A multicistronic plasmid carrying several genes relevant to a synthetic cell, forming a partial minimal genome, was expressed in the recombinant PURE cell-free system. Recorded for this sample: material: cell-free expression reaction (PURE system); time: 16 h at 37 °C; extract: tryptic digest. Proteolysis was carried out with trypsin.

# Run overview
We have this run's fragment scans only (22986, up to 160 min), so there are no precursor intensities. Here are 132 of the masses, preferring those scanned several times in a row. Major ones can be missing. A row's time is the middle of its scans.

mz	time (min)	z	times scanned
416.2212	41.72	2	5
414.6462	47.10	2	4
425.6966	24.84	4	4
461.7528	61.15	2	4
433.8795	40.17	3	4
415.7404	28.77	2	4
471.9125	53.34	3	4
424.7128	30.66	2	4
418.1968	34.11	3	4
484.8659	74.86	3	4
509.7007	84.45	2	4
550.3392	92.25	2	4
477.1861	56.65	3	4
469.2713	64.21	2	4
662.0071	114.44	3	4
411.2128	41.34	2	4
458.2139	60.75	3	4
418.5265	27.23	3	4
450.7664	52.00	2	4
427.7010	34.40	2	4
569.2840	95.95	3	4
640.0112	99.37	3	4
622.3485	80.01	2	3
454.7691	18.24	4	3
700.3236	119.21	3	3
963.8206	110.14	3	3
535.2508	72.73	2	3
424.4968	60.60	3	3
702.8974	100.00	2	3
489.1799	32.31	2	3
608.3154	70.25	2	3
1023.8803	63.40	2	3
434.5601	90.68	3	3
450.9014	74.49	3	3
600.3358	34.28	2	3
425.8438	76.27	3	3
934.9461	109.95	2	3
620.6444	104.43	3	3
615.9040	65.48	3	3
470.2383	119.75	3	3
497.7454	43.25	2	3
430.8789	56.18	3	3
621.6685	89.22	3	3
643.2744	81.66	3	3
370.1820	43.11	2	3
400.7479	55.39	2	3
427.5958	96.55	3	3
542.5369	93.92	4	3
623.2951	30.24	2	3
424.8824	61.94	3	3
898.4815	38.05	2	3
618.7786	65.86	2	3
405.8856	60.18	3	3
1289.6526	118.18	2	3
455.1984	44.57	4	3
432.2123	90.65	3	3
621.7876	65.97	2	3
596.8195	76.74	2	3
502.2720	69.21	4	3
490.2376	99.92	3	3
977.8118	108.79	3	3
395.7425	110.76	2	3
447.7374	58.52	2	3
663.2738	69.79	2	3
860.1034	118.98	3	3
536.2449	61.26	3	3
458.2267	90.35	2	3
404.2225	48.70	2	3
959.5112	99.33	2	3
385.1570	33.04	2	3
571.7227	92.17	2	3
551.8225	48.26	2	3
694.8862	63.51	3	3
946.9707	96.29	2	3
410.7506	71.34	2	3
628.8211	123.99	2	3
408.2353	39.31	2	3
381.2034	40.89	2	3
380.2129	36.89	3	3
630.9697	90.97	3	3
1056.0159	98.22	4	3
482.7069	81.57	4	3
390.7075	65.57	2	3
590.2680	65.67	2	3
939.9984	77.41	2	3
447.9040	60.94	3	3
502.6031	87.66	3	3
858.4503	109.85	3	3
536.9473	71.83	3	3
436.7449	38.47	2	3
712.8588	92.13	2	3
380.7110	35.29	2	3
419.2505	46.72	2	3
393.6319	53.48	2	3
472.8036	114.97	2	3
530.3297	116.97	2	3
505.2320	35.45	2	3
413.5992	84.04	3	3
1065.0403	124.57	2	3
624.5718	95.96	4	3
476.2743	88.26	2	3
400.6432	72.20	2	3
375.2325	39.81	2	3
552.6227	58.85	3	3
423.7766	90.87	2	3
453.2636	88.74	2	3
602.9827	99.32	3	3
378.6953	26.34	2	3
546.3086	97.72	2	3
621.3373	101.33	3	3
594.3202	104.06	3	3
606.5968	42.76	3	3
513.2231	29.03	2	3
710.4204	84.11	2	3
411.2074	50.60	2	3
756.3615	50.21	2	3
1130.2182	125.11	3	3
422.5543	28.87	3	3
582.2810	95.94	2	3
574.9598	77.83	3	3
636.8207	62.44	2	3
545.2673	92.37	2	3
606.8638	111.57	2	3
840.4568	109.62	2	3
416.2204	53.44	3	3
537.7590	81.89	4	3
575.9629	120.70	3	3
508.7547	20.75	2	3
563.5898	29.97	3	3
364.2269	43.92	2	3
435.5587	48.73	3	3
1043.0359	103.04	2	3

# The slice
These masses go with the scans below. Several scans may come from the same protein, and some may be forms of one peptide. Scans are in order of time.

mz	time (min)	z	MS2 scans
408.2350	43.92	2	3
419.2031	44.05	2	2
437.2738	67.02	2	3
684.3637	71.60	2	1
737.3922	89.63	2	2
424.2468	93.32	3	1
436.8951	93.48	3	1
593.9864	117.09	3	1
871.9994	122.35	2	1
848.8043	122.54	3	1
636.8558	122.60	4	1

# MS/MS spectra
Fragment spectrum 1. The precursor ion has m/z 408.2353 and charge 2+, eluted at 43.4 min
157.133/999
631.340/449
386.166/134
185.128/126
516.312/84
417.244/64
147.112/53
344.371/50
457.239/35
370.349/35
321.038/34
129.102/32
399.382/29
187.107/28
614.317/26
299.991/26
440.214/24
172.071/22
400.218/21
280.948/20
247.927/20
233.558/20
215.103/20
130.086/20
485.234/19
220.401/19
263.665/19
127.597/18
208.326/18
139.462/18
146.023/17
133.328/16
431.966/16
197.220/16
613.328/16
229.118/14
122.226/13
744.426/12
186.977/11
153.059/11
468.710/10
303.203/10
Matched peaks: 147.112 y1; 303.203 y3; 417.244 y4; 516.312 y5; 631.340 y6; 744.426 y7; 185.128 b2; 129.102 y1-H2O; 130.086 y1-NH3; 400.218 y4-NH3; 613.328 y6-H2O; 614.317 y6-NH3; 157.133 a2; 172.071 internal-NG; 187.107 internal-DV-CO; 215.103 internal-DV; 229.118 internal-ID; 386.166 internal-DVNG
Top candidate: AIDVNGVK
Reliability: 0.99
Alternatives: n/a
Source protein: Alanine--tRNA ligase (alaS, P00957, Escherichia coli)

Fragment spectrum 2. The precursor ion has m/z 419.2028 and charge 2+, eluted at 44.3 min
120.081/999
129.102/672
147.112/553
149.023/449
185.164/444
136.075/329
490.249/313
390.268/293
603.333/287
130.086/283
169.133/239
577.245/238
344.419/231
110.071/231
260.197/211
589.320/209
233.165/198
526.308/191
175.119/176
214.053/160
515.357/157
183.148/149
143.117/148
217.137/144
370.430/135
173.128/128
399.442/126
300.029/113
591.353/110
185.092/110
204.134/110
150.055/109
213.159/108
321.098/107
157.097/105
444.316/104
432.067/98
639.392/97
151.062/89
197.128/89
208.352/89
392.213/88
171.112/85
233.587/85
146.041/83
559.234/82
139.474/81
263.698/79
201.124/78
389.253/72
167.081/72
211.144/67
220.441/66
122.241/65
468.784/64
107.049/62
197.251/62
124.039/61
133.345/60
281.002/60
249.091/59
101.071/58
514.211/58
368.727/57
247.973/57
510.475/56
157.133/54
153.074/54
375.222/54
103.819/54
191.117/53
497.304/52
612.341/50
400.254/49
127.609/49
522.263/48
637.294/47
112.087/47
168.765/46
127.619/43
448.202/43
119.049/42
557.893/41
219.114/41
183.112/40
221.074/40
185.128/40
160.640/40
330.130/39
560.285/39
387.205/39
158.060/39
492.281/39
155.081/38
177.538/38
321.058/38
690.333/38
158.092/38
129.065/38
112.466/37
Matched peaks: 147.112 y1; 260.197 y2; 375.222 y3; 490.249 y4; 589.320 y5; 249.091 b2; 129.102 y1-H2O; 130.086 y1-NH3; 185.092 b2-CH4SO; 514.211 b5-CH4SO; 387.205 precursor-CH4SO^2+
Top candidate: TM(ox)VDDLK
Reliability: 0.90
Alternatives: n/a
Source protein: Alanine--tRNA ligase (alaS, P00957, Escherichia coli)

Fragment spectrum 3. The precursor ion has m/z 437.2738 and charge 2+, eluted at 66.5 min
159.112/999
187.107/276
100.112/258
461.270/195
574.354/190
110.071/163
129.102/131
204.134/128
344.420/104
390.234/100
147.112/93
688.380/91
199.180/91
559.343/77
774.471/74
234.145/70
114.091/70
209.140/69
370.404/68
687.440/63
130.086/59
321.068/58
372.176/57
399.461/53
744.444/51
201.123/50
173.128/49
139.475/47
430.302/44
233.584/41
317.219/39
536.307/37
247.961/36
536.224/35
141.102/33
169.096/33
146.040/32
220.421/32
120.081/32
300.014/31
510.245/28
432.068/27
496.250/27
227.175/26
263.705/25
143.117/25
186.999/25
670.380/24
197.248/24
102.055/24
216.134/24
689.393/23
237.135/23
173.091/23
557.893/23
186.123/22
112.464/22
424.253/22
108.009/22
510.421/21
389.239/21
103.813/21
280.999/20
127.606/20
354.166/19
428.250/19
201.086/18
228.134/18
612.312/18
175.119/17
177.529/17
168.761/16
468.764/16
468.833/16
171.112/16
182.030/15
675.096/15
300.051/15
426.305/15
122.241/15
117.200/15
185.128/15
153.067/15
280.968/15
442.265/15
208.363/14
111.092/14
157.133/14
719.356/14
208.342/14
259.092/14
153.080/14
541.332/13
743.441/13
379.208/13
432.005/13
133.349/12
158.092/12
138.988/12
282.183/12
Matched peaks: 147.112 y1; 234.145 y2; 390.234 y4; 461.270 y5; 574.354 y6; 687.440 y7; 774.471 y8; 187.107 b2; 541.332 b6; 129.102 y1-H2O; 130.086 y1-NH3; 216.134 y2-H2O; 169.096 b2-H2O; 282.183 b3-H2O; 159.112 a2; 157.133 internal-IA-CO; 173.128 internal-SL-CO; 185.128 internal-IA; 199.180 internal-LI-CO; 201.123 internal-SL; 227.175 internal-LI; 228.134 internal-AGV
Top candidate: VSLIAGVSK
Reliability: 0.99
Alternatives: n/a
Source protein: Alanine--tRNA ligase (alaS, P00957, Escherichia coli)

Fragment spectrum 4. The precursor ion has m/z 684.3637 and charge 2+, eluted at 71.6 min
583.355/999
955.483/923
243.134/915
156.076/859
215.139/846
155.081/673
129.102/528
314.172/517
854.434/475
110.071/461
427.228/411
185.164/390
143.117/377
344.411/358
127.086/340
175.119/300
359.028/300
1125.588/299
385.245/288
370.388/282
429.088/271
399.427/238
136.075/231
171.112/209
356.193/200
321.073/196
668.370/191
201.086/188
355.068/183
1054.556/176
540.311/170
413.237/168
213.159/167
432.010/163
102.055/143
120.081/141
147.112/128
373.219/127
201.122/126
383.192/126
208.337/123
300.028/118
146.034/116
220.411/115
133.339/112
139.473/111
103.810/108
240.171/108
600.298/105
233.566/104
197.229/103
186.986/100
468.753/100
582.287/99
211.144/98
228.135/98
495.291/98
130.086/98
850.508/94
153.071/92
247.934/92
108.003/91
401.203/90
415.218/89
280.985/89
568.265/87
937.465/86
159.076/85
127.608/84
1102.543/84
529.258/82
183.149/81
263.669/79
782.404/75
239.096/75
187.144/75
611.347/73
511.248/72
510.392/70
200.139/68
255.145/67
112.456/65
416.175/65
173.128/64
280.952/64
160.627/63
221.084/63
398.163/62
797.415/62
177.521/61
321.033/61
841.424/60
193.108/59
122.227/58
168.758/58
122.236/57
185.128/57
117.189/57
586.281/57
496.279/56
Matched peaks: 156.076 y1; 255.145 y2; 356.193 y3; 427.228 y4; 540.311 y5; 611.347 y6; 668.370 y7; 797.415 y8; 854.434 y9; 955.483 y10; 1054.556 y11; 1125.588 y12; 243.134 b2; 314.172 b3; 413.237 b4; 937.465 y10-H2O; 496.279 b5-H2O; 215.139 a2; 385.245 a4; 401.203 internal-EAVT; 102.055 imm E; 110.071 imm H
Top candidate: IEAVTGEGAIATVH
Reliability: 0.99
Alternatives: n/a
Source protein: Alanine--tRNA ligase (alaS, P00957, Escherichia coli)

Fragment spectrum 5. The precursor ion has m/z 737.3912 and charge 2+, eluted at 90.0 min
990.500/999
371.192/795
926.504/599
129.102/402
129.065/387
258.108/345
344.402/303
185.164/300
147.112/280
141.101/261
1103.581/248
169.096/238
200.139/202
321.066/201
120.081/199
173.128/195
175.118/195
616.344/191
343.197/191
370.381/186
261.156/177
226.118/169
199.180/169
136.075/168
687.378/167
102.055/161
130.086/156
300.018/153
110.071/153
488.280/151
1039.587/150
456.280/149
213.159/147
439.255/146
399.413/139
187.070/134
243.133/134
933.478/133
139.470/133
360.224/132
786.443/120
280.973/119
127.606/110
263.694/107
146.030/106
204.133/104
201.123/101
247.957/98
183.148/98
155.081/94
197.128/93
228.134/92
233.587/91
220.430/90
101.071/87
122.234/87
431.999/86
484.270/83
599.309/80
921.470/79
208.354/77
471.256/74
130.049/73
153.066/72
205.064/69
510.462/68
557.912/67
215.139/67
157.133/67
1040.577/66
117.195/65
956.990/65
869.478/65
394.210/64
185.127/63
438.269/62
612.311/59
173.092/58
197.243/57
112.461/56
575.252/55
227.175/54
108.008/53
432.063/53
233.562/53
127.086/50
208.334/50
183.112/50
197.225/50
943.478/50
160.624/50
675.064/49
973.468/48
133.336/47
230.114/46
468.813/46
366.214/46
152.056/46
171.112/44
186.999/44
Matched peaks: 147.112 y1; 204.133 y2; 261.156 y3; 360.224 y4; 488.280 y5; 616.344 y6; 687.378 y7; 786.443 y8; 933.478 y9; 990.500 y10; 1103.581 y11; 129.065 b2; 258.108 b3; 371.192 b4; 484.270 b5; 129.102 y1-H2O; 130.086 y1-NH3; 343.197 y4-NH3; 471.256 y5-NH3; 599.309 y6-NH3; 869.478 y9-CH4SO; 926.504 y10-CH4SO; 973.468 y10-NH3; 1039.587 y11-CH4SO; 101.071 a2; 230.114 a3; 456.280 a5; 102.055 imm E
Top candidate: AGELIGM(ox)VAQQVGGK
Reliability: 0.99
Alternatives: n/a
Source protein: Alanine--tRNA ligase (alaS, P00957, Escherichia coli)

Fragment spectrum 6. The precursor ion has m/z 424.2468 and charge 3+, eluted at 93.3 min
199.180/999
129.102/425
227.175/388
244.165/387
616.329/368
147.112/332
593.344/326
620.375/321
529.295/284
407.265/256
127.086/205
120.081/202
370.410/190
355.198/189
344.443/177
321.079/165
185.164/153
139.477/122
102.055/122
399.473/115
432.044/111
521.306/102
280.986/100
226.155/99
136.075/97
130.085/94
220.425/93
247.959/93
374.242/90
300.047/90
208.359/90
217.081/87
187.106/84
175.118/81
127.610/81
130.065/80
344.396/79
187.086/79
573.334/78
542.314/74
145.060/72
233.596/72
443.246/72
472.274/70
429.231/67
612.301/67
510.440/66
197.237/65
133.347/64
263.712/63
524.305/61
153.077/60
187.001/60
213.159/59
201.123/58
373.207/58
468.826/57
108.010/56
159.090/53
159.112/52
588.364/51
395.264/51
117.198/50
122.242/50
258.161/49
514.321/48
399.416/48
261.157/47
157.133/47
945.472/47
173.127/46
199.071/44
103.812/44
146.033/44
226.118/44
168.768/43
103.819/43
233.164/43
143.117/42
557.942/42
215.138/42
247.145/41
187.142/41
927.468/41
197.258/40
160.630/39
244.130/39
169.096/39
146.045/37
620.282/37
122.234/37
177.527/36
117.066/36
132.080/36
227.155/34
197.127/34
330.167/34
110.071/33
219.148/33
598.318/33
Matched peaks: 147.112 y1; 244.165 y2; 373.207 y3; 187.106 y3^2+; 472.274 y4; 529.295 y5; 616.329 y6; 945.472 y9; 227.175 b2; 542.314 b5; 129.102 y1-H2O; 130.085 y1-NH3; 226.155 y2-H2O; 355.198 y3-H2O; 598.318 y6-H2O; 927.468 y9-H2O; 395.264 b4-H2O; 524.305 b5-H2O; 199.180 a2; 514.321 a5; 226.118 internal-SGV-H2O; 244.130 internal-SGV; 330.167 internal-SEL; 429.231 internal-LVSE; 102.055 imm E
Top candidate: LLVSELSGVEPK
Reliability: 0.99
Alternatives: n/a
Source protein: Alanine--tRNA ligase (alaS, P00957, Escherichia coli)

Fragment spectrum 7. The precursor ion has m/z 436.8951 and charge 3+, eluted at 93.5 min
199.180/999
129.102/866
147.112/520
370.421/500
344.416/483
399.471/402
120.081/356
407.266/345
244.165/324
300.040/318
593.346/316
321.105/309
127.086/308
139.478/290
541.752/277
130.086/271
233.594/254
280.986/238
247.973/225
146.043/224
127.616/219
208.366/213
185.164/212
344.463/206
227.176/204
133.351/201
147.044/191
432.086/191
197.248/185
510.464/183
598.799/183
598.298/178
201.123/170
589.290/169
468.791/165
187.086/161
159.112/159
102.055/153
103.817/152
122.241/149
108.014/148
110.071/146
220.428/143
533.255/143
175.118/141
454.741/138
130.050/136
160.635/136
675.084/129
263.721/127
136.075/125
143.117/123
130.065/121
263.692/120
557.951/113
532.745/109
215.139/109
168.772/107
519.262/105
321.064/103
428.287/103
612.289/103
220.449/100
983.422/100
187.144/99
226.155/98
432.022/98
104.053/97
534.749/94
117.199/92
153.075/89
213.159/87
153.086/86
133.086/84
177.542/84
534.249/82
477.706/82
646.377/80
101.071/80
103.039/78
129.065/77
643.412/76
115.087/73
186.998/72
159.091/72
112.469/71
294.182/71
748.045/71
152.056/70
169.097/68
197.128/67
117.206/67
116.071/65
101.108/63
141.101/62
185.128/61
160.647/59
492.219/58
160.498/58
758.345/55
Matched peaks: 147.112 y1; 244.165 y2; 983.422 y9; 492.219 y9^2+; 541.752 y10^2+; 598.298 y11^2+; 227.176 b2; 129.102 y1-H2O; 130.086 y1-NH3; 226.155 y2-H2O; 532.745 y10-H2O^2+; 589.290 y11-H2O^2+; 199.180 a2; 101.108 imm K; 102.055 imm E; 598.799 y11^2+ iso1
Top candidate: LLVSELSGVEPK plus a calcium ion in place of two protons (+37.947 Da), site not determined
Reliability: 0.35
Alternatives: something else, 0.65
Source protein: Alanine--tRNA ligase (alaS, P00957, Escherichia coli), if the peptide is right

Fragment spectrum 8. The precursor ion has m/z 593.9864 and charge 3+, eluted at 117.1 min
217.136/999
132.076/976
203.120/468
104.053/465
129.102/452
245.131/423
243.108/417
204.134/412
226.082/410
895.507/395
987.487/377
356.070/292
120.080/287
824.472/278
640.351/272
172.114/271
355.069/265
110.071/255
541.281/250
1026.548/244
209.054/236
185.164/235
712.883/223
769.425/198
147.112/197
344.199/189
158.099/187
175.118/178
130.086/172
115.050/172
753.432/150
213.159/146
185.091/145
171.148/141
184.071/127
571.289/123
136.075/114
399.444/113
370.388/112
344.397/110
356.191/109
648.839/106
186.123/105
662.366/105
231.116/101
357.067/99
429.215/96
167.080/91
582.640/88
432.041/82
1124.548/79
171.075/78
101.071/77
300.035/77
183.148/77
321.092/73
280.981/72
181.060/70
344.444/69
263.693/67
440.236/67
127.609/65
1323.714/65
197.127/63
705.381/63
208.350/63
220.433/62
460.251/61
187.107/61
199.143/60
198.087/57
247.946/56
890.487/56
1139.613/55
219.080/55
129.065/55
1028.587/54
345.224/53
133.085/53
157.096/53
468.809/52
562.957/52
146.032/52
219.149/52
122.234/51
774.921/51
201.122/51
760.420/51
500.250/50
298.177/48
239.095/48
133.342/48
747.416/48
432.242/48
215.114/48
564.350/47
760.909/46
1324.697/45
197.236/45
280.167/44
Matched peaks: 147.112 y1; 204.134 y2; 712.883 y14^2+; 769.425 y15^2+; 243.108 b2; 356.191 b3; 129.102 y1-H2O; 130.086 y1-NH3; 186.123 y2-H2O; 187.107 y2-NH3; 760.420 y15-H2O^2+; 760.909 y15-NH3^2+; 226.082 b2-NH3; 215.114 a2; 101.071 imm Q
Top candidate: NQLGSTIIVLATVVEGK, carrying a calcium ion in place of two protons (+37.947 Da) at an undetermined site
Reliability: 0.40
Alternatives: something else, 0.60
Source protein: Alanine--tRNA ligase (alaS, P00957, Escherichia coli), if the peptide is right

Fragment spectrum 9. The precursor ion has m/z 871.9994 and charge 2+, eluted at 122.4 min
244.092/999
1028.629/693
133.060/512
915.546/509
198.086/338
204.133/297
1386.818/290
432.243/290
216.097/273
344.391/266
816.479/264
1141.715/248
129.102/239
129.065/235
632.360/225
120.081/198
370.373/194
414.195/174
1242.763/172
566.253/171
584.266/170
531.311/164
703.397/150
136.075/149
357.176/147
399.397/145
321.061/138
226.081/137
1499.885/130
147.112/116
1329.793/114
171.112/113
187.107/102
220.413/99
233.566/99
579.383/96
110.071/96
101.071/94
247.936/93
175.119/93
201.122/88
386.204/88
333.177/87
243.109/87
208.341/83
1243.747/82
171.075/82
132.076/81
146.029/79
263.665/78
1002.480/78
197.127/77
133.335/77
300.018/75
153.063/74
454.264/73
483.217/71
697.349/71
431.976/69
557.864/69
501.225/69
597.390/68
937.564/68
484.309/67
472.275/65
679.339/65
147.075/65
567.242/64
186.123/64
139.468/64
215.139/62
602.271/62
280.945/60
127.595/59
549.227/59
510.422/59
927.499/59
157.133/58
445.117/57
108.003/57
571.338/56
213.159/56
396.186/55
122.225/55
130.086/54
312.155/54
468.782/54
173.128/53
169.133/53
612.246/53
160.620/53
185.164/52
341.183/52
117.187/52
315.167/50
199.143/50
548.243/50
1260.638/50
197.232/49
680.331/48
Matched peaks: 147.112 y1; 204.133 y2; 333.177 y3; 432.243 y4; 531.311 y5; 632.360 y6; 703.397 y7; 816.479 y8; 915.546 y9; 1028.629 y10; 1141.715 y11; 1242.763 y12; 1329.793 y13; 1386.818 y14; 1499.885 y15; 244.092 b2; 357.176 b3; 414.195 b4; 501.225 b5; 602.271 b6; 927.499 b9; 129.102 y1-H2O; 130.086 y1-NH3; 186.123 y2-H2O; 187.107 y2-NH3; 315.167 y3-H2O; 226.081 b2-H2O; 396.186 b4-H2O; 483.217 b5-H2O; 584.266 b6-H2O; 697.349 b7-H2O; 216.097 a2; 386.204 a4; 171.112 internal-LG; 173.128 internal-TV-CO; 185.164 internal-IV-CO; 197.127 internal-TI-H2O; 199.143 internal-VV; 201.122 internal-TV; 213.159 internal-IV; 215.139 internal-TI; 101.071 imm Q
Top candidate: N(deam)QLGSTIIVLATVVEGK
Reliability: 0.95
Alternatives: n/a
Source protein: Alanine--tRNA ligase (alaS, P00957, Escherichia coli)

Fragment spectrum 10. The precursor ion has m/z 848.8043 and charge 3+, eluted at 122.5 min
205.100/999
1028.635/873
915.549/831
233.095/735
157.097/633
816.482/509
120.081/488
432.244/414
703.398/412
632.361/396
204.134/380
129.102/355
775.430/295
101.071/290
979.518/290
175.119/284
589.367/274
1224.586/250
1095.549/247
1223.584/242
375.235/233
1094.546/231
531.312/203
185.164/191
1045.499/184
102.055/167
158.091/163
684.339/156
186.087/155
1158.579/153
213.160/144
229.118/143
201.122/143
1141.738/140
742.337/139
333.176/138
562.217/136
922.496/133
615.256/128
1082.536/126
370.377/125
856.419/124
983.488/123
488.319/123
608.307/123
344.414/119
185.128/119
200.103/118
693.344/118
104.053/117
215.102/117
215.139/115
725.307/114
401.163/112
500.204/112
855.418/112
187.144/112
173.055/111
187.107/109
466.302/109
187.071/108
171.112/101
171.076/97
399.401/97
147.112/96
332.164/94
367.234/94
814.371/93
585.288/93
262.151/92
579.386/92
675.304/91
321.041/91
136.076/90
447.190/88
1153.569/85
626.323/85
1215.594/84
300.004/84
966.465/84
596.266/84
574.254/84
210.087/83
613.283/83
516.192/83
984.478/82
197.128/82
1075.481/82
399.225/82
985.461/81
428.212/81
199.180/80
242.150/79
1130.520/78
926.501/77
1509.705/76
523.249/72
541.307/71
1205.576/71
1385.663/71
Relative to scan 9, this peptide measures about 801.41 Da heavier. Shared peaks include that scan's y3, y4, y5, y6, y7, y8, y9 and y10. Moved by the same mass: scan 9's b2 to 1045.499 (b9 here), b3 to 1158.579 (b10 here), b4 to 1215.594 (b11 here).
Matched peaks: 147.112 y1; 204.134 y2; 333.176 y3; 432.244 y4; 531.312 y5; 632.361 y6; 703.398 y7; 816.482 y8; 915.549 y9; 1028.635 y10; 233.095 b2; 332.164 b3; 447.190 b4; 562.217 b5; 675.304 b6; 1045.499 b9; 523.249 b9^2+; 1158.579 b10; 1215.594 b11; 608.307 b11^2+; 129.102 y1-H2O; 187.107 y2-NH3; 1385.663 b13-H2O; 693.344 b13-H2O^2+; 205.100 a2; 171.112 internal-LG; 185.128 internal-LA; 185.164 internal-IV-CO; 187.071 internal-EG; 187.144 internal-TI-CO; 197.128 internal-TI-H2O; 201.122 internal-TV; 213.160 internal-IV; 215.102 internal-VD; 215.139 internal-TI; 229.118 internal-DL; 242.150 internal-QL; 101.071 imm Q; 102.055 imm E; 104.053 imm M
Top candidate: TMVDDLKNQLGSTIIVLATVVEGK
Reliability: 0.99
Alternatives: n/a
Source protein: Alanine--tRNA ligase (alaS, P00957, Escherichia coli)
Looks chimeric with: NAQGELEIQVGDEVDVALDAVEDGFGETLLSR/4 at m/z 847.92, with 175.119 y1; 186.087 b2; 262.151 y2; 375.235 y3; 488.319 y4; 589.367 y5; 742.337 b7; 775.430 y7; 855.418 b8; 922.496 y8; 979.518 y9; 1094.546 y10; 1223.584 y11

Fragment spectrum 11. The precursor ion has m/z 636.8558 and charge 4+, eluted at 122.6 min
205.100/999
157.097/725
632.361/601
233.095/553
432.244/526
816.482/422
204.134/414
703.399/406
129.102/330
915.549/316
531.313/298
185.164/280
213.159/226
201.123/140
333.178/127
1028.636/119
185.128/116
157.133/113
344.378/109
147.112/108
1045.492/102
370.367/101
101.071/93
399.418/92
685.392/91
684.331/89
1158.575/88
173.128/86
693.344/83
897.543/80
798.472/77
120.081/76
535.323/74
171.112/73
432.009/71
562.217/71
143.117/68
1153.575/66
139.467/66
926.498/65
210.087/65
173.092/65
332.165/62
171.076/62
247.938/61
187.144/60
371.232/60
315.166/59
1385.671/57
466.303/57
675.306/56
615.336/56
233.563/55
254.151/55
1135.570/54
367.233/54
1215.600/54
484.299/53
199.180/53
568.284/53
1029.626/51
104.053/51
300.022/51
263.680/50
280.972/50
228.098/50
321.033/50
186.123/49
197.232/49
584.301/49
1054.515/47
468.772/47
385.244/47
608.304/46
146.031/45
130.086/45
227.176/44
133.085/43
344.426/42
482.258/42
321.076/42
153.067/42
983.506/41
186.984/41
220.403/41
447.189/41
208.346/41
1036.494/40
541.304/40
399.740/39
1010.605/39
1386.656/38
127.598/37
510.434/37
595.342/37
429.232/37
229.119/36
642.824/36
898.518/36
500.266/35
Same neutral mass as scan 10, at another charge and at about the same time. Shared peaks include that scan's y3, y4, y5, y6, y7, y8, y9 and y10.
Matched peaks: 147.112 y1; 204.134 y2; 333.178 y3; 432.244 y4; 531.313 y5; 632.361 y6; 703.399 y7; 816.482 y8; 915.549 y9; 1028.636 y10; 233.095 b2; 332.165 b3; 447.189 b4; 562.217 b5; 675.306 b6; 1045.492 b9; 1158.575 b10; 1215.600 b11; 608.304 b11^2+; 129.102 y1-H2O; 130.086 y1-NH3; 186.123 y2-H2O; 315.166 y3-H2O; 615.336 y6-NH3; 685.392 y7-H2O; 798.472 y8-H2O; 399.740 y8-H2O^2+; 897.543 y9-H2O; 898.518 y9-NH3; 1385.671 b13-H2O; 1386.656 b13-NH3; 693.344 b13-H2O^2+; 205.100 a2; 143.117 internal-LG-CO; 157.133 internal-LA-CO; 171.112 internal-LG; 173.092 internal-AT; 173.128 internal-TV-CO; 185.128 internal-LA; 185.164 internal-IV-CO; 199.180 internal-II-CO; 201.123 internal-TV; 213.159 internal-IV; 227.176 internal-II; 229.119 internal-DL; 385.244 internal-VLAT; 429.232 internal-TVVE; 101.071 imm Q; 104.053 imm M
Top candidate: TMVDDLKNQLGSTIIVLATVVEGK
Reliability: 0.99
Alternatives: n/a
Source protein: Alanine--tRNA ligase (alaS, P00957, Escherichia coli)

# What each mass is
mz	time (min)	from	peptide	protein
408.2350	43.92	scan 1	AIDVNGVK	alaS
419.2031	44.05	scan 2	TM(ox)VDDLK	alaS
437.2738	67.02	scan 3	VSLIAGVSK	alaS
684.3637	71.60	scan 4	IEAVTGEGAIATVH	alaS
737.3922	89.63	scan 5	AGELIGM(ox)VAQQVGGK	alaS
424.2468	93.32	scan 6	LLVSELSGVEPK	alaS
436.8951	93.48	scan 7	LLVSELSGVEPK plus a calcium ion in place of two protons (+37.947 Da), site not determined (only a guess)	alaS, if the peptide is right
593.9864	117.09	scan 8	NQLGSTIIVLATVVEGK, carrying a calcium ion in place of two protons (+37.947 Da) at an undetermined site (only a guess)	alaS, if the peptide is right
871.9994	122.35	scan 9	N(deam)QLGSTIIVLATVVEGK	alaS
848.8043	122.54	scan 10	TMVDDLKNQLGSTIIVLATVVEGK	alaS
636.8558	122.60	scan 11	TMVDDLKNQLGSTIIVLATVVEGK	alaS

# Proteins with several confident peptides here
- Scans 1, 2, 3, 4, 5, 6, 9, 10 and 11: 8 peptides of Alanine--tRNA ligase (alaS, P00957, Escherichia coli). These scans cover residues 695-708, 765-784, 788-820 and 828-842 of its 876 residues. Scans 7 and 8 may belong here too.